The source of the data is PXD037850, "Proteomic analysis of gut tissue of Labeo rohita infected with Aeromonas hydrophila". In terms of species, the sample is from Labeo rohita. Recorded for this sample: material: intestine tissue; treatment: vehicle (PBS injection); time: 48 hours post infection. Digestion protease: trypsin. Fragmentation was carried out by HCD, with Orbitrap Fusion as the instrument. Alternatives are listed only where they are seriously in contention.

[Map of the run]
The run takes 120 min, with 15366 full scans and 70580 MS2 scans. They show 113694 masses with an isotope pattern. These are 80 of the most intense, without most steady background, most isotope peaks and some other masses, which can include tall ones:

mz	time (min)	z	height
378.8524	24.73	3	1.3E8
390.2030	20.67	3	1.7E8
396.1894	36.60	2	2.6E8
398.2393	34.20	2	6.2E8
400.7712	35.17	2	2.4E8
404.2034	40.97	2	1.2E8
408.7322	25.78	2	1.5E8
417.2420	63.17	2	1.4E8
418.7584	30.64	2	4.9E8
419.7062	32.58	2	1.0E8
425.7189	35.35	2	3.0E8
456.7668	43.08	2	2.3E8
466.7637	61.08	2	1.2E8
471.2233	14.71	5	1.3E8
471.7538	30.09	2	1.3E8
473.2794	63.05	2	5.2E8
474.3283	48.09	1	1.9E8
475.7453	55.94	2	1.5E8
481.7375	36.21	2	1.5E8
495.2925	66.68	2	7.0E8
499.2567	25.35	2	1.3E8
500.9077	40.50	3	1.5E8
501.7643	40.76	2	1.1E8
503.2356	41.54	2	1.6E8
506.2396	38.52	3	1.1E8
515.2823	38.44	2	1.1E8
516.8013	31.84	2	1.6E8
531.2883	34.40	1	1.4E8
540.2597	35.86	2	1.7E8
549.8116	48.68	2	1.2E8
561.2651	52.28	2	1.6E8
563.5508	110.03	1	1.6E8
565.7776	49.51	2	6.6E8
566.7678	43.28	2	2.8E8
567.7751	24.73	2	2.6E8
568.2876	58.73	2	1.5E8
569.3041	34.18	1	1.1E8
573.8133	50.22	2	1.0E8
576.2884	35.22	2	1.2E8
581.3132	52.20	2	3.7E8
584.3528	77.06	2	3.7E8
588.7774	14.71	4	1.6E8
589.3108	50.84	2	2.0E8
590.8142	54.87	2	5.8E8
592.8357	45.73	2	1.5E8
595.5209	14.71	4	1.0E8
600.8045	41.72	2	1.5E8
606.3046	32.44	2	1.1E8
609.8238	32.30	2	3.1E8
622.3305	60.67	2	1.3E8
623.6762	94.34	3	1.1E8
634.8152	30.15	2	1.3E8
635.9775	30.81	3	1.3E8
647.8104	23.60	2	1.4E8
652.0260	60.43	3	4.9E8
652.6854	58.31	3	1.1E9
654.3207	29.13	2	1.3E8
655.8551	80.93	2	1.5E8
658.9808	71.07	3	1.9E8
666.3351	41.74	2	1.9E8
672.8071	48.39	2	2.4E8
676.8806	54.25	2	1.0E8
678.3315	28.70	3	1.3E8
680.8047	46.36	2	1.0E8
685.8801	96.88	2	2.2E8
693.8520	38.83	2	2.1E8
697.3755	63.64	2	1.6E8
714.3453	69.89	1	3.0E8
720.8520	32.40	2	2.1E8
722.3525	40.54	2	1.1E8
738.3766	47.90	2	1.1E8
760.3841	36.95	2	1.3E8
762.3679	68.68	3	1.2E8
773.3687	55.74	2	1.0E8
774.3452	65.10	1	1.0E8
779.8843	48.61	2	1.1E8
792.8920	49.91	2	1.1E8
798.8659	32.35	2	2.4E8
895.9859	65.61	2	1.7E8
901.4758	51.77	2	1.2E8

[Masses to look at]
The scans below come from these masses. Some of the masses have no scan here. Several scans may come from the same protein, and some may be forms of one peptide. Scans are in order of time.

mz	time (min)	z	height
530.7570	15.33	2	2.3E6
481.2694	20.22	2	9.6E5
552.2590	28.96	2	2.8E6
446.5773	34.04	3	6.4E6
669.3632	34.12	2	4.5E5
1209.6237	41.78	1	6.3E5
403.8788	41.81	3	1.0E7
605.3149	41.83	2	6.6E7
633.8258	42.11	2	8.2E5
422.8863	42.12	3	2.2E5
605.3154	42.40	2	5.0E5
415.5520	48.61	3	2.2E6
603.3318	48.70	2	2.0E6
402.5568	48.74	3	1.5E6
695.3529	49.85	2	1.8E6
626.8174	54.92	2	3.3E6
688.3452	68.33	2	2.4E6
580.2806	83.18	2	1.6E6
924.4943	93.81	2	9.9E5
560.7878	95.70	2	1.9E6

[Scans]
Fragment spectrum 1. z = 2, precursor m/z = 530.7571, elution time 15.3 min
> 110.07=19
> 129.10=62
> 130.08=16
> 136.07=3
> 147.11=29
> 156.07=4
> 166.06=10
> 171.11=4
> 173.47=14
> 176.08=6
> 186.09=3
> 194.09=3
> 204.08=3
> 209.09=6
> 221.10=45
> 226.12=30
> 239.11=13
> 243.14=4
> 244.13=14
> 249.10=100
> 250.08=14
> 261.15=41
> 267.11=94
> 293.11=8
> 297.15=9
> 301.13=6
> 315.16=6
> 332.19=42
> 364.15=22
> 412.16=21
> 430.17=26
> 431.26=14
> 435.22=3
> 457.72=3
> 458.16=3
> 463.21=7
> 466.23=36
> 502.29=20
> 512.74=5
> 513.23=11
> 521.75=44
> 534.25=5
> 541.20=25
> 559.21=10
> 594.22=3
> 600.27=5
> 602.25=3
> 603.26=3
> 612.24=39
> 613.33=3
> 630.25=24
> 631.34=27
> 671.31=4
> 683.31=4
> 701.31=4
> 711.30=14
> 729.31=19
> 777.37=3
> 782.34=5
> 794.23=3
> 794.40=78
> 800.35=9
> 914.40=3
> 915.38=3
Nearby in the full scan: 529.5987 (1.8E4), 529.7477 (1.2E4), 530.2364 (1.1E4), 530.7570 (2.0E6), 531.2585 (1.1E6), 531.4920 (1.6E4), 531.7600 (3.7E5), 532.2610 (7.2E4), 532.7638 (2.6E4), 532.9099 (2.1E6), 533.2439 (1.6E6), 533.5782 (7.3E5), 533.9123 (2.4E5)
Peptide: EHYEAVANK (confidence 0.99)
Source protein: Type I cytoskeletal 13-like protein (ROHU_035635, A0A498LA53)
Ion assignments:
> 110.07=19 Imm-H
> 129.10=62 y1-H2O
> 130.08=16 y1-NH3
> 136.07=3 Imm-Y
> 147.11=29 y1
> 156.07=4 unknown
> 166.06=10 unknown
> 171.11=4 int AV
> 173.47=14 unknown
> 176.08=6 unknown
> 186.09=3 int AN
> 194.09=3 unknown
> 204.08=3 unknown
> 209.09=6 unknown
> 221.10=45 unknown
> 226.12=30 unknown
> 239.11=13 a2
> 243.14=4 y2-H2O
> 244.13=14 y2-NH3
> 249.10=100 b2-H2O
> 250.08=14 unknown
> 261.15=41 y2
> 267.11=94 b2
> 293.11=8 int YE
> 297.15=9 unknown
> 301.13=6 int HY
> 315.16=6 y3-NH3
> 332.19=42 y3
> 364.15=22 int YEA
> 412.16=21 b3-H2O
> 430.17=26 b3
> 431.26=14 y4
> 435.22=3 unknown
> 457.72=3 y8-NH3^2
> 458.16=3 unknown
> 463.21=7 int YEAV
> 466.23=36 y8^2
> 502.29=20 y5
> 512.74=5 unknown
> 513.23=11 unknown
> 521.75=44 p-H2O^2
> 534.25=5 unknown
> 541.20=25 b4-H2O
> 559.21=10 b4
> 594.22=3 unknown
> 600.27=5 unknown
> 602.25=3 a5
> 603.26=3 unknown
> 612.24=39 b5-H2O
> 613.33=3 y6-H2O
> 630.25=24 b5
> 631.34=27 y6
> 671.31=4 unknown
> 683.31=4 unknown
> 701.31=4 unknown
> 711.30=14 b6-H2O
> 729.31=19 b6
> 777.37=3 y7-NH3
> 782.34=5 b7-H2O
> 794.23=3 unknown
> 794.40=78 y7
> 800.35=9 b7
> 914.40=3 unknown
> 915.38=3 unknown

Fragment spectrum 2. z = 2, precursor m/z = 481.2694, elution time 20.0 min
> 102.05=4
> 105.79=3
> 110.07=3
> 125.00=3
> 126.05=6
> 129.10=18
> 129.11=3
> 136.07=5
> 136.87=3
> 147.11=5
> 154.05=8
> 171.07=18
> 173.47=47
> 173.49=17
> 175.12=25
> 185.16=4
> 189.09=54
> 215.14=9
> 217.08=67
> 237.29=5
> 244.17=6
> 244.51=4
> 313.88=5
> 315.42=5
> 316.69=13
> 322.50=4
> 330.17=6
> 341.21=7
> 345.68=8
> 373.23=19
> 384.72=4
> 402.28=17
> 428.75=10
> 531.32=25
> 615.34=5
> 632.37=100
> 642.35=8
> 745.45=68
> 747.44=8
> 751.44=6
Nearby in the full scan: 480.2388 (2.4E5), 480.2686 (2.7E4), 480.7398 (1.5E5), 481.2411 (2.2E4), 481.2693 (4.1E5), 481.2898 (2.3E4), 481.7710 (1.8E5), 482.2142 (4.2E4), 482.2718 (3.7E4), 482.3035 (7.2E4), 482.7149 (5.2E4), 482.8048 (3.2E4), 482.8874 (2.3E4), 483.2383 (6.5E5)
Peptide: SEITEVKR (confidence 0.99)
Source protein: Type I cytoskeletal 13-like protein (ROHU_035635, A0A498LA53)
Ion assignments:
> 102.05=4 Imm-E
> 105.79=3 unknown
> 110.07=3 unknown
> 125.00=3 unknown
> 126.05=6 unknown
> 129.10=18 unknown
> 129.11=3 Imm-R
> 136.07=5 unknown
> 136.87=3 unknown
> 147.11=5 unknown
> 154.05=8 unknown
> 171.07=18 unknown
> 173.47=47 unknown
> 173.49=17 unknown
> 175.12=25 y1
> 185.16=4 unknown
> 189.09=54 a2
> 215.14=9 int IT
> 217.08=67 b2
> 237.29=5 unknown
> 244.17=6 unknown
> 244.51=4 unknown
> 313.88=5 unknown
> 315.42=5 unknown
> 316.69=13 y5^2
> 322.50=4 unknown
> 330.17=6 b3
> 341.21=7 unknown
> 345.68=8 unknown
> 373.23=19 y6^2
> 384.72=4 unknown
> 402.28=17 y3
> 428.75=10 y7-H2O^2
> 531.32=25 y4
> 615.34=5 y5-NH3
> 632.37=100 y5
> 642.35=8 unknown
> 745.45=68 y6
> 747.44=8 unknown
> 751.44=6 unknown

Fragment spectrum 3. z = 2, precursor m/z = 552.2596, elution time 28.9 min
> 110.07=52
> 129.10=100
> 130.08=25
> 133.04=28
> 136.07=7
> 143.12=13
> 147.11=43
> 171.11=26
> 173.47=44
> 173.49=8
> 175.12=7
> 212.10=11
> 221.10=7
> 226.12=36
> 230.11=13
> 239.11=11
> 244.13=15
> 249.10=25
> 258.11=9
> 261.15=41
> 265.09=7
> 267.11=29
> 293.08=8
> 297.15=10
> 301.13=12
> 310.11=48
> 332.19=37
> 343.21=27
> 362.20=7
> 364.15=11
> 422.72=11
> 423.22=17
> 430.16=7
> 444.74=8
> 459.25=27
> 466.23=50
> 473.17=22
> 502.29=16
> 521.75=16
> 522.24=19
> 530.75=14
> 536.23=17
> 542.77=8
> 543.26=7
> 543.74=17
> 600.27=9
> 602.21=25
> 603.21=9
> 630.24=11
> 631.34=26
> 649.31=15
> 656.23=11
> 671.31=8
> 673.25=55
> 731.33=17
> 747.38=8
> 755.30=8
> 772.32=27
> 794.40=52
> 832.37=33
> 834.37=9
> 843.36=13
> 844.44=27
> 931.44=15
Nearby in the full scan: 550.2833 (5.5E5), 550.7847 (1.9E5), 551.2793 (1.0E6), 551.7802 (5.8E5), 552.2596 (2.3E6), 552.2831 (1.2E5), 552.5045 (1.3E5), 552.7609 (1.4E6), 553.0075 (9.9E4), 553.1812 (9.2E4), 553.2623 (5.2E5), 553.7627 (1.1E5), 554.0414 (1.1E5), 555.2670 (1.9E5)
Compared with scan 1, this peptide measures about 43.00 Da heavier. Recurring here: that scan's y1, y2, y3, y5, y6, y7 and y8^2. Shifted by that mass: scan 1's b2 to 310.11, b3 to 473.17, b4 to 602.21, b5 to 673.25, b6 to 772.32.
Peptide: (+43.01)-EHYEAVANK (confidence 0.90)
Source protein: Type I cytoskeletal 13-like protein (ROHU_035635, A0A498LA53)
Ion assignments:
> 110.07=52 Imm-H
> 129.10=100 y1-H2O
> 130.08=25 y1-NH3
> 133.04=28 unknown
> 136.07=7 Imm-Y
> 143.12=13 int AV-CO
> 147.11=43 y1
> 171.11=26 int AV
> 173.47=44 unknown
> 173.49=8 unknown
> 175.12=7 unknown
> 212.10=11 unknown
> 221.10=7 unknown
> 226.12=36 unknown
> 230.11=13 unknown
> 239.11=11 unknown
> 244.13=15 y2-NH3
> 249.10=25 unknown
> 258.11=9 unknown
> 261.15=41 y2
> 265.09=7 unknown
> 267.11=29 unknown
> 293.08=8 unknown
> 297.15=10 unknown
> 301.13=12 int HY
> 310.11=48 b2
> 332.19=37 y3
> 343.21=27 unknown
> 362.20=7 unknown
> 364.15=11 int YEA
> 422.72=11 unknown
> 423.22=17 unknown
> 430.16=7 unknown
> 444.74=8 unknown
> 459.25=27 unknown
> 466.23=50 y8^2
> 473.17=22 b3
> 502.29=16 y5
> 521.75=16 unknown
> 522.24=19 unknown
> 530.75=14 unknown
> 536.23=17 unknown
> 542.77=8 unknown
> 543.26=7 unknown
> 543.74=17 p-NH3^2
> 600.27=9 unknown
> 602.21=25 b4
> 603.21=9 unknown
> 630.24=11 unknown
> 631.34=26 y6
> 649.31=15 unknown
> 656.23=11 unknown
> 671.31=8 unknown
> 673.25=55 b5
> 731.33=17 unknown
> 747.38=8 unknown
> 755.30=8 unknown
> 772.32=27 b6
> 794.40=52 y7
> 832.37=33 unknown
> 834.37=9 unknown
> 843.36=13 b7
> 844.44=27 unknown
> 931.44=15 unknown

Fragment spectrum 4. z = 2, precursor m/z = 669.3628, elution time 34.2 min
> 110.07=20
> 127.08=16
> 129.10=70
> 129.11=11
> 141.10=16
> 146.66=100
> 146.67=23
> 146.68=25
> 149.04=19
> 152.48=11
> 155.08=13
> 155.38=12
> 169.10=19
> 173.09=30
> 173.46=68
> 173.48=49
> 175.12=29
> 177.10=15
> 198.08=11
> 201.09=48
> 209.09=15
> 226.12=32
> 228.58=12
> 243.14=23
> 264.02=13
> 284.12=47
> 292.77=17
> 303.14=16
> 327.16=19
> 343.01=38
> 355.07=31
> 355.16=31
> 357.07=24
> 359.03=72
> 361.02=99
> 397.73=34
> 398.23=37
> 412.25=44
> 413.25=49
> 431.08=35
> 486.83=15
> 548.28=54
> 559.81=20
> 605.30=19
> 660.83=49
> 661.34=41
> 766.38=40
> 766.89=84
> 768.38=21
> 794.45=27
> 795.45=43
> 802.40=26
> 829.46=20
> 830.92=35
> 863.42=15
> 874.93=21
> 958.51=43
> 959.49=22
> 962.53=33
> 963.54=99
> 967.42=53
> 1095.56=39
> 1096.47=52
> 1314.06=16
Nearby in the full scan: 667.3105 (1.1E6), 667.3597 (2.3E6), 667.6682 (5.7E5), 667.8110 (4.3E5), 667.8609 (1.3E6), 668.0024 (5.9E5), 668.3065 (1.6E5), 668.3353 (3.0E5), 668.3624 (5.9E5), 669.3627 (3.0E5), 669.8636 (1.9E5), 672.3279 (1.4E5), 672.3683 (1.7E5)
Peptide: KNHEEELLAVR (confidence 0.90)
Source protein: Type I cytoskeletal 13-like protein (ROHU_035635, A0A498LA53)
Ion assignments:
> 110.07=20 Imm-H
> 127.08=16 unknown
> 129.10=70 unknown
> 129.11=11 Imm-R
> 141.10=16 unknown
> 146.66=100 unknown
> 146.67=23 unknown
> 146.68=25 unknown
> 149.04=19 unknown
> 152.48=11 unknown
> 155.08=13 unknown
> 155.38=12 unknown
> 169.10=19 unknown
> 173.09=30 unknown
> 173.46=68 unknown
> 173.48=49 unknown
> 175.12=29 y1
> 177.10=15 unknown
> 198.08=11 unknown
> 201.09=48 unknown
> 209.09=15 unknown
> 226.12=32 b2-NH3
> 228.58=12 unknown
> 243.14=23 b2
> 264.02=13 unknown
> 284.12=47 unknown
> 292.77=17 unknown
> 303.14=16 unknown
> 327.16=19 unknown
> 343.01=38 unknown
> 355.07=31 unknown
> 355.16=31 unknown
> 357.07=24 unknown
> 359.03=72 unknown
> 361.02=99 unknown
> 397.73=34 unknown
> 398.23=37 unknown
> 412.25=44 unknown
> 413.25=49 unknown
> 431.08=35 unknown
> 486.83=15 unknown
> 548.28=54 y9^2
> 559.81=20 unknown
> 605.30=19 y10^2
> 660.83=49 p-NH3^2
> 661.34=41 unknown
> 766.38=40 unknown
> 766.89=84 unknown
> 768.38=21 unknown
> 794.45=27 unknown
> 795.45=43 unknown
> 802.40=26 unknown
> 829.46=20 y7
> 830.92=35 unknown
> 863.42=15 unknown
> 874.93=21 unknown
> 958.51=43 y8
> 959.49=22 unknown
> 962.53=33 unknown
> 963.54=99 unknown
> 967.42=53 unknown
> 1095.56=39 y9
> 1096.47=52 unknown
> 1314.06=16 unknown

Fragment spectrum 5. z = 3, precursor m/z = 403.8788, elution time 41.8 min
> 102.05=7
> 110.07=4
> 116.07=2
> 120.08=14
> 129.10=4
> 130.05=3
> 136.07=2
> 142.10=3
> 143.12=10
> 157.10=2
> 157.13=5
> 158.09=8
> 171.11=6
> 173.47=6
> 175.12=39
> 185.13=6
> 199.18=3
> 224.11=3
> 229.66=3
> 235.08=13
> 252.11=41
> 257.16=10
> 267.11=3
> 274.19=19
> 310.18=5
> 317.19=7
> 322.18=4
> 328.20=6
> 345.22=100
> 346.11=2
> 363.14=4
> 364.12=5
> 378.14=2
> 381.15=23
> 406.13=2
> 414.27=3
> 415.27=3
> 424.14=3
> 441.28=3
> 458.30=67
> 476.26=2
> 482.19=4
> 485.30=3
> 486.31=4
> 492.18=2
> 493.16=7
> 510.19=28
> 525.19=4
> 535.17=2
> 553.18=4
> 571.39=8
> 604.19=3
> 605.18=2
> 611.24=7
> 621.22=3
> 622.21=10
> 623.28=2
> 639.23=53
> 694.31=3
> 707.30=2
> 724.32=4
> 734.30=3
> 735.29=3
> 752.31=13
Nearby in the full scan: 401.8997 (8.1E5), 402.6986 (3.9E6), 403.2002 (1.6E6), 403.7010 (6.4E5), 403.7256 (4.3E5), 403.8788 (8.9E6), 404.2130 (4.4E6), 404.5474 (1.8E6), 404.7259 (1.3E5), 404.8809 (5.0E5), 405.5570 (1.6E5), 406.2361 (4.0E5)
Peptide: NHEEELLAVR (confidence 0.99)
Source protein: Type I cytoskeletal 13-like protein (ROHU_035635, A0A498LA53)
Ion assignments:
> 102.05=7 Imm-E
> 110.07=4 Imm-H
> 116.07=2 unknown
> 120.08=14 unknown
> 129.10=4 unknown
> 130.05=3 unknown
> 136.07=2 unknown
> 142.10=3 unknown
> 143.12=10 int AV-CO
> 157.10=2 unknown
> 157.13=5 int LA-CO
> 158.09=8 y1-NH3
> 171.11=6 int AV
> 173.47=6 unknown
> 175.12=39 y1
> 185.13=6 int LA
> 199.18=3 unknown
> 224.11=3 a2
> 229.66=3 y4^2
> 235.08=13 b2-NH3
> 252.11=41 b2
> 257.16=10 y2-NH3
> 267.11=3 int HE
> 274.19=19 y2
> 310.18=5 unknown
> 317.19=7 unknown
> 322.18=4 unknown
> 328.20=6 y3-NH3
> 345.22=100 y3
> 346.11=2 unknown
> 363.14=4 b3-H2O
> 364.12=5 b3-NH3
> 378.14=2 unknown
> 381.15=23 b3
> 406.13=2 unknown
> 414.27=3 unknown
> 415.27=3 unknown
> 424.14=3 unknown
> 441.28=3 y4-NH3
> 458.30=67 y4
> 476.26=2 unknown
> 482.19=4 a4
> 485.30=3 unknown
> 486.31=4 unknown
> 492.18=2 b4-H2O
> 493.16=7 b4-NH3
> 510.19=28 b4
> 525.19=4 int HEEE
> 535.17=2 unknown
> 553.18=4 unknown
> 571.39=8 y5
> 604.19=3 unknown
> 605.18=2 unknown
> 611.24=7 a5
> 621.22=3 b5-H2O
> 622.21=10 b5-NH3
> 623.28=2 unknown
> 639.23=53 b5
> 694.31=3 unknown
> 707.30=2 unknown
> 724.32=4 a6
> 734.30=3 b6-H2O
> 735.29=3 b6-NH3
> 752.31=13 b6

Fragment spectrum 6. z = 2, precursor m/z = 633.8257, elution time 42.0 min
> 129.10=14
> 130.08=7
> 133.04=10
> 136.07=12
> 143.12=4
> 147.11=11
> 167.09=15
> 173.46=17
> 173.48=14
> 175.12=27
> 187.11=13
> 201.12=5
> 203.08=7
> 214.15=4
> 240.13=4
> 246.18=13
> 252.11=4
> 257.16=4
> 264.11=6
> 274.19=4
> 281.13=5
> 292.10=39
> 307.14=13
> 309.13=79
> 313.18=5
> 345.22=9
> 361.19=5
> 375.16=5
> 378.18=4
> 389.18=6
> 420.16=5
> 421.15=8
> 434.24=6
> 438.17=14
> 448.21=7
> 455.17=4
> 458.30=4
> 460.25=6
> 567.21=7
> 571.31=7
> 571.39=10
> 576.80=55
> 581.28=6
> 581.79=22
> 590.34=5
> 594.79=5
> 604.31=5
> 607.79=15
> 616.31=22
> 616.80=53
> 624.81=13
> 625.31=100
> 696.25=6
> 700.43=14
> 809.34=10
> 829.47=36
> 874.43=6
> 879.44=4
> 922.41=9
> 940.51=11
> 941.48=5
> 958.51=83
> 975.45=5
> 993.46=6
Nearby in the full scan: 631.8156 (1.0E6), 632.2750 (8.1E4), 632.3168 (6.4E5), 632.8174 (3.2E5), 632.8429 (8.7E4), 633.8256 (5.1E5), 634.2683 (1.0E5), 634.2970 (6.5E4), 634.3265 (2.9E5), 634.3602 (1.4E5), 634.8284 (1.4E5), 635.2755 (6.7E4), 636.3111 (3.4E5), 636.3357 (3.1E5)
Against scan 5, this peptide measures about 57.02 Da heavier. Shared peaks include scan 5's y1, y2, y3, y4 and y5. Moved by the same mass: that scan's b2 to 309.13, b3 to 438.17, b4 to 567.21, b5 to 696.25, b6 to 809.34.
Peptide: NH(+57.02)EEELLAVR (confidence 0.75)
Source protein: Type I cytoskeletal 13-like protein (ROHU_035635, A0A498LA53), if the peptide is right
Ion assignments:
> 129.10=14 unknown
> 130.08=7 unknown
> 133.04=10 unknown
> 136.07=12 unknown
> 143.12=4 unknown
> 147.11=11 unknown
> 167.09=15 unknown
> 173.46=17 unknown
> 173.48=14 unknown
> 175.12=27 y1
> 187.11=13 unknown
> 201.12=5 unknown
> 203.08=7 unknown
> 214.15=4 unknown
> 240.13=4 unknown
> 246.18=13 unknown
> 252.11=4 unknown
> 257.16=4 y2-NH3
> 264.11=6 unknown
> 274.19=4 y2
> 281.13=5 a2
> 292.10=39 b2-NH3
> 307.14=13 unknown
> 309.13=79 b2
> 313.18=5 unknown
> 345.22=9 y3
> 361.19=5 unknown
> 375.16=5 unknown
> 378.18=4 unknown
> 389.18=6 unknown
> 420.16=5 b3-H2O
> 421.15=8 b3-NH3
> 434.24=6 unknown
> 438.17=14 b3
> 448.21=7 unknown
> 455.17=4 unknown
> 458.30=4 y4
> 460.25=6 unknown
> 567.21=7 b4
> 571.31=7 unknown
> 571.39=10 y5
> 576.80=55 y9^2
> 581.28=6 unknown
> 581.79=22 unknown
> 590.34=5 unknown
> 594.79=5 unknown
> 604.31=5 unknown
> 607.79=15 unknown
> 616.31=22 unknown
> 616.80=53 unknown
> 624.81=13 p-H2O^2
> 625.31=100 p-NH3^2
> 696.25=6 b5
> 700.43=14 y6
> 809.34=10 b6
> 829.47=36 y7
> 874.43=6 unknown
> 879.44=4 unknown
> 922.41=9 b7
> 940.51=11 y8-H2O
> 941.48=5 y8-NH3
> 958.51=83 y8
> 975.45=5 b8-H2O
> 993.46=6 b8

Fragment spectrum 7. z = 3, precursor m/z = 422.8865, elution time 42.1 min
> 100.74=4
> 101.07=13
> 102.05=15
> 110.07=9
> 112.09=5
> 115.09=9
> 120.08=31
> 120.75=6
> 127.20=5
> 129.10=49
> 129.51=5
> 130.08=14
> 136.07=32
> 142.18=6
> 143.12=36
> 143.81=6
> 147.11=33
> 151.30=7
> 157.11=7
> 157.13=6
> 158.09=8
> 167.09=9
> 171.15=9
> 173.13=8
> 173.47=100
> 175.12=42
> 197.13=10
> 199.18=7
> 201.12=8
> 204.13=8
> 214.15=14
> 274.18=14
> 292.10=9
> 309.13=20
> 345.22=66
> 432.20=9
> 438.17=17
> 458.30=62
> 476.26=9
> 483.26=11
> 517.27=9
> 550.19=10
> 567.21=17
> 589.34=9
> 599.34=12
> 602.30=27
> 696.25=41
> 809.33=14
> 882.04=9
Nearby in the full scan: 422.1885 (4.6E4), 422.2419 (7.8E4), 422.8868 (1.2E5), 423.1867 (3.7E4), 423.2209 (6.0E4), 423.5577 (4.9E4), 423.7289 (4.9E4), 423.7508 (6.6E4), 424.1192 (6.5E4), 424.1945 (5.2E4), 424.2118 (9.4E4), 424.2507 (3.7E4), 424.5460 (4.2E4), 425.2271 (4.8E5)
Peptide: (+57.02)-NHEEELLAVR (confidence 0.45); alternatively NH(+57.02)EEELLAVR (confidence 0.25)
Positional isomers that this scan does not fully resolve.
Source protein: Type I cytoskeletal 13-like protein (ROHU_035635, A0A498LA53), if the peptide is right
Ion assignments (top candidate):
> 100.74=4 unknown
> 101.07=13 unknown
> 102.05=15 Imm-E
> 110.07=9 Imm-H
> 112.09=5 Imm-R-NH3
> 115.09=9 unknown
> 120.08=31 unknown
> 120.75=6 unknown
> 127.20=5 unknown
> 129.10=49 unknown
> 129.51=5 unknown
> 130.08=14 unknown
> 136.07=32 unknown
> 142.18=6 unknown
> 143.12=36 unknown
> 143.81=6 unknown
> 147.11=33 unknown
> 151.30=7 unknown
> 157.11=7 y1-H2O
> 157.13=6 unknown
> 158.09=8 y1-NH3
> 167.09=9 unknown
> 171.15=9 unknown
> 173.13=8 unknown
> 173.47=100 unknown
> 175.12=42 y1
> 197.13=10 unknown
> 199.18=7 unknown
> 201.12=8 unknown
> 204.13=8 unknown
> 214.15=14 unknown
> 274.18=14 y2
> 292.10=9 b2-NH3
> 309.13=20 b2
> 345.22=66 y3
> 432.20=9 unknown
> 438.17=17 b3
> 458.30=62 y4
> 476.26=9 unknown
> 483.26=11 unknown
> 517.27=9 unknown
> 550.19=10 b4-NH3
> 567.21=17 b4
> 589.34=9 unknown
> 599.34=12 unknown
> 602.30=27 unknown
> 696.25=41 b5
> 809.33=14 b6
> 882.04=9 unknown

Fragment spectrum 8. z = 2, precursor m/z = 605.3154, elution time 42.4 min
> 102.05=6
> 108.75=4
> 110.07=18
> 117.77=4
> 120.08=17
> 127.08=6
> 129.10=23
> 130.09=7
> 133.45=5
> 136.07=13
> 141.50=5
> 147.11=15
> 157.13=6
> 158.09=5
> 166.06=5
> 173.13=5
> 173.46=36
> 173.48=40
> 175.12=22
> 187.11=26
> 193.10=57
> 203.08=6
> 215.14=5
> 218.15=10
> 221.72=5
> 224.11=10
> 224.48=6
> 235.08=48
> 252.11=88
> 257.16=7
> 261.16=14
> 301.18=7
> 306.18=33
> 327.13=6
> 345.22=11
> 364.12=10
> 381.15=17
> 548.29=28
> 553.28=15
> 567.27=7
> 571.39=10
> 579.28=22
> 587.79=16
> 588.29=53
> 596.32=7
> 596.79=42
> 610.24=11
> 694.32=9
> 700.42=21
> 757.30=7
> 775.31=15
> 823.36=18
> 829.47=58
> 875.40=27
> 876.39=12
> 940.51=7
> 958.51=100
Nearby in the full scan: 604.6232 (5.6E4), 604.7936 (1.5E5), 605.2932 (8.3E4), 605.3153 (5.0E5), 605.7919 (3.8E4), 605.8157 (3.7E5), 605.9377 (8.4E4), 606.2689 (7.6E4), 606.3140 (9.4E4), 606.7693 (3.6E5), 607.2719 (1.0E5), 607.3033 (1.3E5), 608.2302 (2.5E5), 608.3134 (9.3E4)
The same neutral mass as scan 5, at another charge. The peaks in common include that scan's b2, b3, y1, y3 and y5.
Peptide: NHEEELLAVR (confidence 0.99)
Source protein: Type I cytoskeletal 13-like protein (ROHU_035635, A0A498LA53)
Ion assignments:
> 102.05=6 Imm-E
> 108.75=4 unknown
> 110.07=18 Imm-H
> 117.77=4 unknown
> 120.08=17 unknown
> 127.08=6 unknown
> 129.10=23 unknown
> 130.09=7 unknown
> 133.45=5 unknown
> 136.07=13 unknown
> 141.50=5 unknown
> 147.11=15 unknown
> 157.13=6 unknown
> 158.09=5 y1-NH3
> 166.06=5 unknown
> 173.13=5 unknown
> 173.46=36 unknown
> 173.48=40 unknown
> 175.12=22 y1
> 187.11=26 unknown
> 193.10=57 unknown
> 203.08=6 unknown
> 215.14=5 unknown
> 218.15=10 unknown
> 221.72=5 unknown
> 224.11=10 a2
> 224.48=6 unknown
> 235.08=48 b2-NH3
> 252.11=88 b2
> 257.16=7 y2-NH3
> 261.16=14 unknown
> 301.18=7 unknown
> 306.18=33 unknown
> 327.13=6 unknown
> 345.22=11 y3
> 364.12=10 b3-NH3
> 381.15=17 b3
> 548.29=28 y9^2
> 553.28=15 unknown
> 567.27=7 unknown
> 571.39=10 y5
> 579.28=22 unknown
> 587.79=16 unknown
> 588.29=53 unknown
> 596.32=7 unknown
> 596.79=42 p-NH3^2
> 610.24=11 unknown
> 694.32=9 unknown
> 700.42=21 y6
> 757.30=7 unknown
> 775.31=15 unknown
> 823.36=18 unknown
> 829.47=58 y7
> 875.40=27 unknown
> 876.39=12 unknown
> 940.51=7 unknown
> 958.51=100 y8

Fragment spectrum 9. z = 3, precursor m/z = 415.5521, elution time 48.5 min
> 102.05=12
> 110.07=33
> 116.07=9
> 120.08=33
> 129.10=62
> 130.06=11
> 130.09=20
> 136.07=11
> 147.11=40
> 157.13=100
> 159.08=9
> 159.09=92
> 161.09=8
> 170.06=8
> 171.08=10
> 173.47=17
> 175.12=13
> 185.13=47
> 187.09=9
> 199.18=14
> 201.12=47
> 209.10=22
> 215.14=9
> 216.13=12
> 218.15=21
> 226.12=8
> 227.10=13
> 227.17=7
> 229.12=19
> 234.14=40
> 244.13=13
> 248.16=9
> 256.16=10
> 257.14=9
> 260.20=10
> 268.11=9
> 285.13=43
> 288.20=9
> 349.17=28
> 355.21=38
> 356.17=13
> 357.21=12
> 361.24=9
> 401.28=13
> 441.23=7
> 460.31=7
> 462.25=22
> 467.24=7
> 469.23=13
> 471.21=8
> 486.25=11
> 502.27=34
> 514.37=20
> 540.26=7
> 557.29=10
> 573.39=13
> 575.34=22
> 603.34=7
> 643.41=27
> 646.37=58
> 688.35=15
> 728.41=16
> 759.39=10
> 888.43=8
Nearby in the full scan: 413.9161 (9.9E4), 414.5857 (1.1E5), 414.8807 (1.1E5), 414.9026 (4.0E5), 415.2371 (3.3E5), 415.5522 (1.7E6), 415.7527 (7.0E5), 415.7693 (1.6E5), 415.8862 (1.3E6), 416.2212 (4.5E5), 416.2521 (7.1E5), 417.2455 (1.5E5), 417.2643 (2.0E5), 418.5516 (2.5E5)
Peptide: KDLEAWFHAK (confidence 0.99)
Source protein: Type I cytoskeletal 13-like protein (ROHU_035635, A0A498LA53)
Ion assignments:
> 102.05=12 Imm-E
> 110.07=33 Imm-H
> 116.07=9 unknown
> 120.08=33 Imm-F
> 129.10=62 y1-H2O
> 130.06=11 unknown
> 130.09=20 y1-NH3
> 136.07=11 unknown
> 147.11=40 y1
> 157.13=100 unknown
> 159.08=9 unknown
> 159.09=92 Imm-W
> 161.09=8 unknown
> 170.06=8 unknown
> 171.08=10 unknown
> 173.47=17 unknown
> 175.12=13 unknown
> 185.13=47 unknown
> 187.09=9 unknown
> 199.18=14 unknown
> 201.12=47 y2-NH3
> 209.10=22 unknown
> 215.14=9 unknown
> 216.13=12 a2
> 218.15=21 y2
> 226.12=8 b2-H2O
> 227.10=13 b2-NH3
> 227.17=7 unknown
> 229.12=19 unknown
> 234.14=40 unknown
> 244.13=13 b2
> 248.16=9 unknown
> 256.16=10 unknown
> 257.14=9 unknown
> 260.20=10 unknown
> 268.11=9 unknown
> 285.13=43 unknown
> 288.20=9 unknown
> 349.17=28 unknown
> 355.21=38 y3
> 356.17=13 int FHA
> 357.21=12 b3
> 361.24=9 unknown
> 401.28=13 unknown
> 441.23=7 unknown
> 460.31=7 unknown
> 462.25=22 unknown
> 467.24=7 unknown
> 469.23=13 b4-NH3
> 471.21=8 int WFH
> 486.25=11 b4
> 502.27=34 y4
> 514.37=20 unknown
> 540.26=7 b5-NH3
> 557.29=10 b5
> 573.39=13 unknown
> 575.34=22 unknown
> 603.34=7 unknown
> 643.41=27 unknown
> 646.37=58 unknown
> 688.35=15 y5
> 728.41=16 unknown
> 759.39=10 y6
> 888.43=8 y7
Probable co-eluting peptide: ALALIDSK, 2+, precursor 415.75. Ions: b2 185.13, y2 234.14, b3 256.16, y3 349.17, y4 462.25, y5 575.34, y6 646.37

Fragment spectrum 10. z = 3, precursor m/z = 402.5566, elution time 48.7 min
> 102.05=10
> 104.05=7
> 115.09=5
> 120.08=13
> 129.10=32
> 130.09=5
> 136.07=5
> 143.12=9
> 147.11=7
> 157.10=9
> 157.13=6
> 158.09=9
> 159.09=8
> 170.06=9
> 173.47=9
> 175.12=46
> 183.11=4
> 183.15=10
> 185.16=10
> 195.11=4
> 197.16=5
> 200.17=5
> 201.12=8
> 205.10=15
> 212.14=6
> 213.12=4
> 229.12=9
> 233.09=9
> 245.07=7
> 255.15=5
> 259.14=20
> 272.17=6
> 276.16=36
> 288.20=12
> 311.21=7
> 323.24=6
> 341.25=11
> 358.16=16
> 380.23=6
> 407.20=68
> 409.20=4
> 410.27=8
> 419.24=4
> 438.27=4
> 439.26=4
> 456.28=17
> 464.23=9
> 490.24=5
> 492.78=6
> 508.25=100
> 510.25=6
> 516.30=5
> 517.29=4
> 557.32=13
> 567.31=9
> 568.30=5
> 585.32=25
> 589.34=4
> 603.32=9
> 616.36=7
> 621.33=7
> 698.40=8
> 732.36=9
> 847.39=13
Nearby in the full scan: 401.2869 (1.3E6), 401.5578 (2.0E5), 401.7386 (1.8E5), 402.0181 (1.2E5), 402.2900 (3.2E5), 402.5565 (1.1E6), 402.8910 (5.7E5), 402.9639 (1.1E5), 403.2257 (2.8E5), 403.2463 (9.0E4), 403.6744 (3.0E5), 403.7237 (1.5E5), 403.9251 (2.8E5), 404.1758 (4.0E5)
Peptide: KVLDELTMTR (confidence 0.99)
Source protein: Type I cytoskeletal 13-like protein (ROHU_035635, A0A498LA53)
Ion assignments:
> 102.05=10 Imm-E
> 104.05=7 Imm-M
> 115.09=5 unknown
> 120.08=13 unknown
> 129.10=32 unknown
> 130.09=5 unknown
> 136.07=5 unknown
> 143.12=9 unknown
> 147.11=7 unknown
> 157.10=9 unknown
> 157.13=6 unknown
> 158.09=9 y1-NH3
> 159.09=8 unknown
> 170.06=9 unknown
> 173.47=9 unknown
> 175.12=46 y1
> 183.11=4 unknown
> 183.15=10 unknown
> 185.16=10 unknown
> 195.11=4 unknown
> 197.16=5 unknown
> 200.17=5 a2
> 201.12=8 int LD-CO
> 205.10=15 int TM-CO
> 212.14=6 unknown
> 213.12=4 unknown
> 229.12=9 int LD
> 233.09=9 int TM
> 245.07=7 int DE
> 255.15=5 unknown
> 259.14=20 y2-NH3
> 272.17=6 unknown
> 276.16=36 y2
> 288.20=12 unknown
> 311.21=7 unknown
> 323.24=6 b3-H2O
> 341.25=11 b3
> 358.16=16 int LDE
> 380.23=6 unknown
> 407.20=68 y3
> 409.20=4 unknown
> 410.27=8 unknown
> 419.24=4 unknown
> 438.27=4 b4-H2O
> 439.26=4 unknown
> 456.28=17 b4
> 464.23=9 unknown
> 490.24=5 y4-H2O
> 492.78=6 unknown
> 508.25=100 y4
> 510.25=6 unknown
> 516.30=5 unknown
> 517.29=4 unknown
> 557.32=13 a5
> 567.31=9 b5-H2O
> 568.30=5 unknown
> 585.32=25 b5
> 589.34=4 unknown
> 603.32=9 y5-H2O
> 616.36=7 unknown
> 621.33=7 y5
> 698.40=8 b6
> 732.36=9 y6-H2O
> 847.39=13 y7-H2O

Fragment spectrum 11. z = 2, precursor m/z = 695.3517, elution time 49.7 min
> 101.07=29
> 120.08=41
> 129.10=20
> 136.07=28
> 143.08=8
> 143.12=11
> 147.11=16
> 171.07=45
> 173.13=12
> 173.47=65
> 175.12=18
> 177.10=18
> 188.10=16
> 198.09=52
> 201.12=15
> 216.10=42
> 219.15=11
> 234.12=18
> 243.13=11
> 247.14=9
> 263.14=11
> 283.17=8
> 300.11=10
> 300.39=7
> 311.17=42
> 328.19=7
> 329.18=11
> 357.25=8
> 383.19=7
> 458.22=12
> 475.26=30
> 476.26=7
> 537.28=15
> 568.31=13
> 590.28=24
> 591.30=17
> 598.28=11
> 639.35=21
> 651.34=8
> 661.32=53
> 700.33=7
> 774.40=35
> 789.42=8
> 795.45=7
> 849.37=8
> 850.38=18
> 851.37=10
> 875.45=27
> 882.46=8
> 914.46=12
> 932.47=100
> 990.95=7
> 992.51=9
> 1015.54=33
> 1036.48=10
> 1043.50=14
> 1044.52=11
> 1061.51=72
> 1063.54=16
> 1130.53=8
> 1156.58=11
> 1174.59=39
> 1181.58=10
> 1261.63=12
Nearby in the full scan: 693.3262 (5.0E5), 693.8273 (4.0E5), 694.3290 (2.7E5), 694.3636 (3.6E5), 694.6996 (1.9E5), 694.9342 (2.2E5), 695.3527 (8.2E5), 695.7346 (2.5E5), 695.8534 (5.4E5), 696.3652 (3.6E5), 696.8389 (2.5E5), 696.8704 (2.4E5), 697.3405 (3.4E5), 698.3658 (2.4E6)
Peptide: (+57.02)-ASLEGTLADTQAR (confidence 0.85)
Source protein: Type I cytoskeletal 13-like protein (ROHU_035635, A0A498LA53)
Ion assignments:
> 101.07=29 a1
> 120.08=41 unknown
> 129.10=20 unknown
> 136.07=28 unknown
> 143.08=8 unknown
> 143.12=11 unknown
> 147.11=16 unknown
> 171.07=45 unknown
> 173.13=12 int SL-CO
> 173.47=65 unknown
> 175.12=18 y1
> 177.10=18 unknown
> 188.10=16 a2
> 198.09=52 b2-H2O
> 201.12=15 int SL
> 216.10=42 b2
> 219.15=11 unknown
> 234.12=18 unknown
> 243.13=11 int LE
> 247.14=9 unknown
> 263.14=11 unknown
> 283.17=8 unknown
> 300.11=10 unknown
> 300.39=7 unknown
> 311.17=42 b3-H2O
> 328.19=7 unknown
> 329.18=11 b3
> 357.25=8 unknown
> 383.19=7 unknown
> 458.22=12 b4
> 475.26=30 y4
> 476.26=7 unknown
> 537.28=15 unknown
> 568.31=13 unknown
> 590.28=24 y5
> 591.30=17 unknown
> 598.28=11 b6-H2O
> 639.35=21 unknown
> 651.34=8 unknown
> 661.32=53 y6
> 700.33=7 unknown
> 774.40=35 y7
> 789.42=8 unknown
> 795.45=7 unknown
> 849.37=8 unknown
> 850.38=18 unknown
> 851.37=10 unknown
> 875.45=27 y8
> 882.46=8 unknown
> 914.46=12 y9-H2O
> 932.47=100 y9
> 990.95=7 unknown
> 992.51=9 unknown
> 1015.54=33 unknown
> 1036.48=10 unknown
> 1043.50=14 y10-H2O
> 1044.52=11 unknown
> 1061.51=72 y10
> 1063.54=16 unknown
> 1130.53=8 unknown
> 1156.58=11 y11-H2O
> 1174.59=39 y11
> 1181.58=10 unknown
> 1261.63=12 y12

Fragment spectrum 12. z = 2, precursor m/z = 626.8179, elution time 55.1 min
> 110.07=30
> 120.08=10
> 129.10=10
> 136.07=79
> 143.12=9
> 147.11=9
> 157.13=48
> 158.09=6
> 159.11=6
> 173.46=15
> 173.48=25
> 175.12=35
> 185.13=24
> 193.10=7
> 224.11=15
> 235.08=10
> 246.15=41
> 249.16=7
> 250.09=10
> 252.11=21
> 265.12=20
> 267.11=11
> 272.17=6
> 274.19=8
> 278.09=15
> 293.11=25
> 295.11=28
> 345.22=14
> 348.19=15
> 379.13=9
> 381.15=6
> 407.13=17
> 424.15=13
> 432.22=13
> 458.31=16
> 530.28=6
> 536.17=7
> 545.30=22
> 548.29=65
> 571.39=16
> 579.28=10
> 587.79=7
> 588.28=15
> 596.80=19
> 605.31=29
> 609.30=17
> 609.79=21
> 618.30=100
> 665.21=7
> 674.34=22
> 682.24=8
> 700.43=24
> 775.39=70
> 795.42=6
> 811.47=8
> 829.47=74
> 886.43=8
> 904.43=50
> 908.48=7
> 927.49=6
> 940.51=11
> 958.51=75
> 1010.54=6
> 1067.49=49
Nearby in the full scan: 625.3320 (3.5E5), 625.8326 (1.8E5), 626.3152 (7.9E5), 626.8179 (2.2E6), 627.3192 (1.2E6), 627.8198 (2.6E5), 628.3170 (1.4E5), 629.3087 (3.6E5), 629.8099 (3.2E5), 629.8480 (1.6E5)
Against scan 8, this peptide measures about 43.01 Da heavier. Recurring here: scan 8's y1, y3, y5, y6, y7, y8 and y9^2. Shifted by that mass: scan 8's b2 to 295.11, b3 to 424.15.
Peptide: (+43.01)-NHEEELLAVR (confidence 0.85)
Source protein: Type I cytoskeletal 13-like protein (ROHU_035635, A0A498LA53)
Ion assignments:
> 110.07=30 Imm-H
> 120.08=10 unknown
> 129.10=10 unknown
> 136.07=79 unknown
> 143.12=9 unknown
> 147.11=9 unknown
> 157.13=48 int LA-CO
> 158.09=6 y1-NH3
> 159.11=6 unknown
> 173.46=15 unknown
> 173.48=25 unknown
> 175.12=35 y1
> 185.13=24 int LA
> 193.10=7 unknown
> 224.11=15 unknown
> 235.08=10 unknown
> 246.15=41 unknown
> 249.16=7 unknown
> 250.09=10 unknown
> 252.11=21 unknown
> 265.12=20 unknown
> 267.11=11 unknown
> 272.17=6 unknown
> 274.19=8 y2
> 278.09=15 b2-NH3
> 293.11=25 unknown
> 295.11=28 b2
> 345.22=14 y3
> 348.19=15 unknown
> 379.13=9 unknown
> 381.15=6 unknown
> 407.13=17 b3-NH3
> 424.15=13 b3
> 432.22=13 unknown
> 458.31=16 y4
> 530.28=6 unknown
> 536.17=7 b4-NH3
> 545.30=22 unknown
> 548.29=65 y9^2
> 571.39=16 y5
> 579.28=10 unknown
> 587.79=7 unknown
> 588.28=15 unknown
> 596.80=19 unknown
> 605.31=29 unknown
> 609.30=17 unknown
> 609.79=21 unknown
> 618.30=100 p-NH3^2
> 665.21=7 b5-NH3
> 674.34=22 unknown
> 682.24=8 b5
> 700.43=24 y6
> 775.39=70 unknown
> 795.42=6 unknown
> 811.47=8 y7-H2O
> 829.47=74 y7
> 886.43=8 unknown
> 904.43=50 unknown
> 908.48=7 unknown
> 927.49=6 unknown
> 940.51=11 y8-H2O
> 958.51=75 y8
> 1010.54=6 unknown
> 1067.49=49 unknown

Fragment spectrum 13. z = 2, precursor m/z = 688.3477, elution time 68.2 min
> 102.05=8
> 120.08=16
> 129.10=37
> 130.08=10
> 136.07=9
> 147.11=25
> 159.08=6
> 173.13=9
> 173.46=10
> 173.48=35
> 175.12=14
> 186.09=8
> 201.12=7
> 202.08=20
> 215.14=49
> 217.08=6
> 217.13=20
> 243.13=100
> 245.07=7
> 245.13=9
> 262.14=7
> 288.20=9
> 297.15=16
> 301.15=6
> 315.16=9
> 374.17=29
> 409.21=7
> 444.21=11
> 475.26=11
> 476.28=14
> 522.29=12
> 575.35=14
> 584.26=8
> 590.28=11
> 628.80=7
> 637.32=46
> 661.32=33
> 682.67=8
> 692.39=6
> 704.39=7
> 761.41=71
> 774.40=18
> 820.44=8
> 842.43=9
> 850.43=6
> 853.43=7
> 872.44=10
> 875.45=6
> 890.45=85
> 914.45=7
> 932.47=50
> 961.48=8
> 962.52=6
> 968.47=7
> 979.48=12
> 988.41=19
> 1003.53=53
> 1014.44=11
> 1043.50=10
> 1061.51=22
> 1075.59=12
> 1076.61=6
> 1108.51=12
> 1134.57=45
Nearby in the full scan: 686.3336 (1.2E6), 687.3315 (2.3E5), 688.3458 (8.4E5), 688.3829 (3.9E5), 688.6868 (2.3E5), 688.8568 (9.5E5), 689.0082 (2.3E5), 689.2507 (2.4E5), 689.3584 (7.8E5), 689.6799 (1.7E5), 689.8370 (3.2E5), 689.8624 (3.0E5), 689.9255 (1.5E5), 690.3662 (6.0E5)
Compared with scan 11, this peptide measures about 14.01 Da lighter. Recurring here: scan 11's y1, y4, y5, y6, y7, y8, y9 and y10. Moved by the same mass: scan 11's b4 to 444.21.
Peptide: (+43.01)-ASLEGTLADTQAR (confidence 0.80)
Source protein: Type I cytoskeletal 13-like protein (ROHU_035635, A0A498LA53), if the peptide is right
Ion assignments:
> 102.05=8 Imm-E
> 120.08=16 unknown
> 129.10=37 unknown
> 130.08=10 unknown
> 136.07=9 unknown
> 147.11=25 unknown
> 159.08=6 unknown
> 173.13=9 unknown
> 173.46=10 unknown
> 173.48=35 unknown
> 175.12=14 y1
> 186.09=8 unknown
> 201.12=7 unknown
> 202.08=20 b2
> 215.14=49 unknown
> 217.08=6 unknown
> 217.13=20 unknown
> 243.13=100 unknown
> 245.07=7 unknown
> 245.13=9 unknown
> 262.14=7 unknown
> 288.20=9 unknown
> 297.15=16 b3-H2O
> 301.15=6 int TQA
> 315.16=9 b3
> 374.17=29 unknown
> 409.21=7 unknown
> 444.21=11 b4
> 475.26=11 y4
> 476.28=14 unknown
> 522.29=12 unknown
> 575.35=14 unknown
> 584.26=8 b6-H2O
> 590.28=11 y5
> 628.80=7 unknown
> 637.32=46 unknown
> 661.32=33 y6
> 682.67=8 unknown
> 692.39=6 unknown
> 704.39=7 unknown
> 761.41=71 unknown
> 774.40=18 y7
> 820.44=8 unknown
> 842.43=9 unknown
> 850.43=6 unknown
> 853.43=7 unknown
> 872.44=10 unknown
> 875.45=6 y8
> 890.45=85 unknown
> 914.45=7 y9-H2O
> 932.47=50 y9
> 961.48=8 unknown
> 962.52=6 unknown
> 968.47=7 unknown
> 979.48=12 unknown
> 988.41=19 unknown
> 1003.53=53 unknown
> 1014.44=11 unknown
> 1043.50=10 y10-H2O
> 1061.51=22 y10
> 1075.59=12 unknown
> 1076.61=6 unknown
> 1108.51=12 unknown
> 1134.57=45 unknown

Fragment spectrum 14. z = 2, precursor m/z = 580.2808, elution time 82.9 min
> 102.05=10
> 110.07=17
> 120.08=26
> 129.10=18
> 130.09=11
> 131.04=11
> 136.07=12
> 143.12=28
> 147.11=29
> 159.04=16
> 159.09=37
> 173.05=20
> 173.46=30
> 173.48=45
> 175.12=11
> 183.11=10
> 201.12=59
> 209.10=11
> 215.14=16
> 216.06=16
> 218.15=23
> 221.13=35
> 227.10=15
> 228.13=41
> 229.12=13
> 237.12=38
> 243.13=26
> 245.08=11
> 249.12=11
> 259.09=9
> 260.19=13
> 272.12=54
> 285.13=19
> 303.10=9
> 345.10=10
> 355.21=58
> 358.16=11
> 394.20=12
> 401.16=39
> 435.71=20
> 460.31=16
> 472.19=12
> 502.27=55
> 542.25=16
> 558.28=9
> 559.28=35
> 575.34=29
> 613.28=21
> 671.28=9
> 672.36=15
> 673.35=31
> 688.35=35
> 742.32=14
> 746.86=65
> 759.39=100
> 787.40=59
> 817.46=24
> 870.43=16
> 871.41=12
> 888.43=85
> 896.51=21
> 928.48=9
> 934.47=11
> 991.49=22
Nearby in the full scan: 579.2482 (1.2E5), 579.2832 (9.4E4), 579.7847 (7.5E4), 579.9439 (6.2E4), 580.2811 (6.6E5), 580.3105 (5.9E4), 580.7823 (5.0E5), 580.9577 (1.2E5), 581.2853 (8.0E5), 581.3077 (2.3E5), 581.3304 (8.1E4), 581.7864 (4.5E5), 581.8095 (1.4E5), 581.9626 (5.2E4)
Compared with scan 9, this peptide measures about 85.09 Da lighter. Recurring here: scan 9's y1, y2, y3, y4, y5, y6 and y7. Moved by the same mass: that scan's b2 to 159.04 (b1 here), b3 to 272.12 (b2 here), b4 to 401.16 (b3 here), b5 to 472.19 (b4 here).
Peptide: (+43.01)-DLEAWFHAK (confidence 0.85)
Source protein: Type I cytoskeletal 13-like protein (ROHU_035635, A0A498LA53)
Ion assignments:
> 102.05=10 Imm-E
> 110.07=17 Imm-H
> 120.08=26 Imm-F
> 129.10=18 y1-H2O
> 130.09=11 y1-NH3
> 131.04=11 a1
> 136.07=12 unknown
> 143.12=28 unknown
> 147.11=29 y1
> 159.04=16 b1
> 159.09=37 Imm-W
> 173.05=20 unknown
> 173.46=30 unknown
> 173.48=45 unknown
> 175.12=11 unknown
> 183.11=10 unknown
> 201.12=59 y2-NH3
> 209.10=11 int HA
> 215.14=16 int LE-CO
> 216.06=16 unknown
> 218.15=23 y2
> 221.13=35 unknown
> 227.10=15 unknown
> 228.13=41 unknown
> 229.12=13 unknown
> 237.12=38 unknown
> 243.13=26 int LE
> 245.08=11 unknown
> 249.12=11 unknown
> 259.09=9 unknown
> 260.19=13 unknown
> 272.12=54 b2
> 285.13=19 int FH
> 303.10=9 unknown
> 345.10=10 unknown
> 355.21=58 y3
> 358.16=11 unknown
> 394.20=12 unknown
> 401.16=39 b3
> 435.71=20 y7-H2O^2
> 460.31=16 unknown
> 472.19=12 b4
> 502.27=55 y4
> 542.25=16 int AWFH
> 558.28=9 unknown
> 559.28=35 unknown
> 575.34=29 unknown
> 613.28=21 unknown
> 671.28=9 unknown
> 672.36=15 unknown
> 673.35=31 unknown
> 688.35=35 y5
> 742.32=14 unknown
> 746.86=65 unknown
> 759.39=100 y6
> 787.40=59 unknown
> 817.46=24 unknown
> 870.43=16 y7-H2O
> 871.41=12 y7-NH3
> 888.43=85 y7
> 896.51=21 unknown
> 928.48=9 unknown
> 934.47=11 unknown
> 991.49=22 unknown

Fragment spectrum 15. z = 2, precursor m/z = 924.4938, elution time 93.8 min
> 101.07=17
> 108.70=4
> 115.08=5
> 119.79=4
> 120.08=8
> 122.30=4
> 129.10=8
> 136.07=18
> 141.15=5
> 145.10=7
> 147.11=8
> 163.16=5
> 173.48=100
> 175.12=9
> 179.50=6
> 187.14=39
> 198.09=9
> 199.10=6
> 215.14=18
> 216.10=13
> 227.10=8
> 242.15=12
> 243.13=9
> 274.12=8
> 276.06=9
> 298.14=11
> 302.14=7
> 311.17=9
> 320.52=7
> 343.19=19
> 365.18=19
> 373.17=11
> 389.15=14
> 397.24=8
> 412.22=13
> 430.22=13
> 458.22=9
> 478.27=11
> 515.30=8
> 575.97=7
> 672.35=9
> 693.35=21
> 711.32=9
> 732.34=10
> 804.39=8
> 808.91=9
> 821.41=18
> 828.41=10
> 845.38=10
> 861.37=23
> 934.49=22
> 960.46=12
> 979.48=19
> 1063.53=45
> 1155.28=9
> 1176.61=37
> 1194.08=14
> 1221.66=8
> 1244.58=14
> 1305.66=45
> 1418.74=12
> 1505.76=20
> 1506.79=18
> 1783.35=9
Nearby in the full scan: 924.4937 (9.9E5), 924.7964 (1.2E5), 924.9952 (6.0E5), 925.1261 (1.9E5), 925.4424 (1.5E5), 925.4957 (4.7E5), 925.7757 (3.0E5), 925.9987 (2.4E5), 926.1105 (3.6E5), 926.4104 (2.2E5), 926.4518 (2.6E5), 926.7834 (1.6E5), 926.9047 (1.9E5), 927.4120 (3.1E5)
Peptide: TLQSLEIELQSQLSMK (confidence 0.99)
Source protein: Type I cytoskeletal 13-like protein (ROHU_035635, A0A498LA53)
Ion assignments:
> 101.07=17 Imm-Q
> 108.70=4 unknown
> 115.08=5 unknown
> 119.79=4 unknown
> 120.08=8 unknown
> 122.30=4 unknown
> 129.10=8 y1-H2O
> 136.07=18 unknown
> 141.15=5 unknown
> 145.10=7 unknown
> 147.11=8 y1
> 163.16=5 unknown
> 173.48=100 unknown
> 175.12=9 unknown
> 179.50=6 unknown
> 187.14=39 a2
> 198.09=9 int QS-H2O
> 199.10=6 unknown
> 215.14=18 b2
> 216.10=13 int QS
> 227.10=8 unknown
> 242.15=12 int LQ
> 243.13=9 int LE
> 274.12=8 unknown
> 276.06=9 unknown
> 298.14=11 unknown
> 302.14=7 unknown
> 311.17=9 unknown
> 320.52=7 unknown
> 343.19=19 b3
> 365.18=19 y3
> 373.17=11 unknown
> 389.15=14 unknown
> 397.24=8 unknown
> 412.22=13 b4-H2O
> 430.22=13 b4
> 458.22=9 int QSLE
> 478.27=11 y4
> 515.30=8 unknown
> 575.97=7 unknown
> 672.35=9 b6
> 693.35=21 y6
> 711.32=9 unknown
> 732.34=10 unknown
> 804.39=8 y7-NH3
> 808.91=9 y14-NH3^2
> 821.41=18 y7
> 828.41=10 unknown
> 845.38=10 unknown
> 861.37=23 unknown
> 934.49=22 y8
> 960.46=12 unknown
> 979.48=19 unknown
> 1063.53=45 y9
> 1155.28=9 unknown
> 1176.61=37 y10
> 1194.08=14 unknown
> 1221.66=8 unknown
> 1244.58=14 unknown
> 1305.66=45 y11
> 1418.74=12 y12
> 1505.76=20 y13
> 1506.79=18 unknown
> 1783.35=9 unknown

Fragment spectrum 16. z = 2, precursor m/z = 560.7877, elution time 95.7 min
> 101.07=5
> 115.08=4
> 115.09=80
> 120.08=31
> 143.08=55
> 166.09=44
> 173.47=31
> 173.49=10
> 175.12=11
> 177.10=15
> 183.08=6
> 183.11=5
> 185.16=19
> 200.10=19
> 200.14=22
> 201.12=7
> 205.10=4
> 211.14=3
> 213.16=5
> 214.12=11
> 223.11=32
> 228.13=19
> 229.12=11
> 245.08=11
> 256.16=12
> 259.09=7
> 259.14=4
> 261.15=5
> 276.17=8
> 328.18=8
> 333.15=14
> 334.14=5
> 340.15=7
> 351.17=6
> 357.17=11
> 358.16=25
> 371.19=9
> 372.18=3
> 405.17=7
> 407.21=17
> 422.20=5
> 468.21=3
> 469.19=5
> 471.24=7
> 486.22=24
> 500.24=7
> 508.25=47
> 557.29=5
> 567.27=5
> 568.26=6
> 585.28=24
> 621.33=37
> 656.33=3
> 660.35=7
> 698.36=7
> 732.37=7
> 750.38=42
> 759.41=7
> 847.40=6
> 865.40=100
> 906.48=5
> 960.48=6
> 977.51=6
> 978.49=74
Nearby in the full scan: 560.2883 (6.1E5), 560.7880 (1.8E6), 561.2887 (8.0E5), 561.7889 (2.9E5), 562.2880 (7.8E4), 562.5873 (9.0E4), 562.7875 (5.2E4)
Against scan 10, the neutral mass is about 85.09 Da lighter. Recurring here: that scan's y1, y2, y3, y4 and y5. Shifted by that mass: that scan's b3 to 256.16 (b2 here), b4 to 371.19 (b3 here), b5 to 500.24 (b4 here).
Peptide: (+43.01)-VLDELTMTR (confidence 0.85)
Source protein: Type I cytoskeletal 13-like protein (ROHU_035635, A0A498LA53)
Ion assignments:
> 101.07=5 unknown
> 115.08=4 unknown
> 115.09=80 a1
> 120.08=31 unknown
> 143.08=55 b1
> 166.09=44 unknown
> 173.47=31 unknown
> 173.49=10 unknown
> 175.12=11 y1
> 177.10=15 unknown
> 183.08=6 unknown
> 183.11=5 unknown
> 185.16=19 unknown
> 200.10=19 unknown
> 200.14=22 unknown
> 201.12=7 int LD-CO
> 205.10=4 unknown
> 211.14=3 unknown
> 213.16=5 unknown
> 214.12=11 unknown
> 223.11=32 unknown
> 228.13=19 unknown
> 229.12=11 int LD
> 245.08=11 int DE
> 256.16=12 b2
> 259.09=7 unknown
> 259.14=4 y2-NH3
> 261.15=5 unknown
> 276.17=8 y2
> 328.18=8 unknown
> 333.15=14 unknown
> 334.14=5 unknown
> 340.15=7 int LDE-H2O
> 351.17=6 unknown
> 357.17=11 unknown
> 358.16=25 int LDE
> 371.19=9 b3
> 372.18=3 unknown
> 405.17=7 unknown
> 407.21=17 y3
> 422.20=5 unknown
> 468.21=3 unknown
> 469.19=5 unknown
> 471.24=7 int LDEL
> 486.22=24 unknown
> 500.24=7 b4
> 508.25=47 y4
> 557.29=5 unknown
> 567.27=5 unknown
> 568.26=6 unknown
> 585.28=24 unknown
> 621.33=37 y5
> 656.33=3 unknown
> 660.35=7 unknown
> 698.36=7 unknown
> 732.37=7 y6-H2O
> 750.38=42 y6
> 759.41=7 unknown
> 847.40=6 y7-H2O
> 865.40=100 y7
> 906.48=5 unknown
> 960.48=6 y8-H2O
> 977.51=6 unknown
> 978.49=74 y8

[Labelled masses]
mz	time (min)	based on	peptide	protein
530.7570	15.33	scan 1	EHYEAVANK	Type I cytoskeletal 13-like protein (A0A498LA53)
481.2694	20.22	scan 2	SEITEVKR	Type I cytoskeletal 13-like protein (A0A498LA53)
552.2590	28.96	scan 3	(+43.01)-EHYEAVANK	Type I cytoskeletal 13-like protein (A0A498LA53)
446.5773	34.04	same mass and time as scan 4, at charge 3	KNHEEELLAVR	Type I cytoskeletal 13-like protein (A0A498LA53)
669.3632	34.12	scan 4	KNHEEELLAVR	Type I cytoskeletal 13-like protein (A0A498LA53)
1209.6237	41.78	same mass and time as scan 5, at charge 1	NHEEELLAVR	Type I cytoskeletal 13-like protein (A0A498LA53)
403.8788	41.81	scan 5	NHEEELLAVR	Type I cytoskeletal 13-like protein (A0A498LA53)
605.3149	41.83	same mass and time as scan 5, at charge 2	NHEEELLAVR	Type I cytoskeletal 13-like protein (A0A498LA53)
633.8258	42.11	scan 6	NH(+57.02)EEELLAVR (uncertain)	Type I cytoskeletal 13-like protein (A0A498LA53), if the peptide is right
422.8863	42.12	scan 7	(+57.02)-NHEEELLAVR (only a guess)	Type I cytoskeletal 13-like protein (A0A498LA53), if the peptide is right
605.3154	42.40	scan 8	NHEEELLAVR	Type I cytoskeletal 13-like protein (A0A498LA53)
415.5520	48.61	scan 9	KDLEAWFHAK	Type I cytoskeletal 13-like protein (A0A498LA53)
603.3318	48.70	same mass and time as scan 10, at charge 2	KVLDELTMTR	Type I cytoskeletal 13-like protein (A0A498LA53)
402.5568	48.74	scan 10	KVLDELTMTR	Type I cytoskeletal 13-like protein (A0A498LA53)
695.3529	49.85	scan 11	(+57.02)-ASLEGTLADTQAR	Type I cytoskeletal 13-like protein (A0A498LA53)
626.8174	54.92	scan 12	(+43.01)-NHEEELLAVR	Type I cytoskeletal 13-like protein (A0A498LA53)
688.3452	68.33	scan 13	(+43.01)-ASLEGTLADTQAR (uncertain)	Type I cytoskeletal 13-like protein (A0A498LA53), if the peptide is right
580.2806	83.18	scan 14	(+43.01)-DLEAWFHAK	Type I cytoskeletal 13-like protein (A0A498LA53)
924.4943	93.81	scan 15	TLQSLEIELQSQLSMK	Type I cytoskeletal 13-like protein (A0A498LA53)
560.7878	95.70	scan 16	(+43.01)-VLDELTMTR	Type I cytoskeletal 13-like protein (A0A498LA53)

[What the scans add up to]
- Scans 1, 2, 3, 4, 5, 8, 9, 10, 11, 12, 14, 15 and 16: 10 peptides of Type I cytoskeletal 13-like protein (ROHU_035635, A0A498LA53). These scans cover residues 189-198, 217-227, 255-263, 266-275 and 295-331 of its 434 residues. Scans 6, 7 and 13 may belong here too.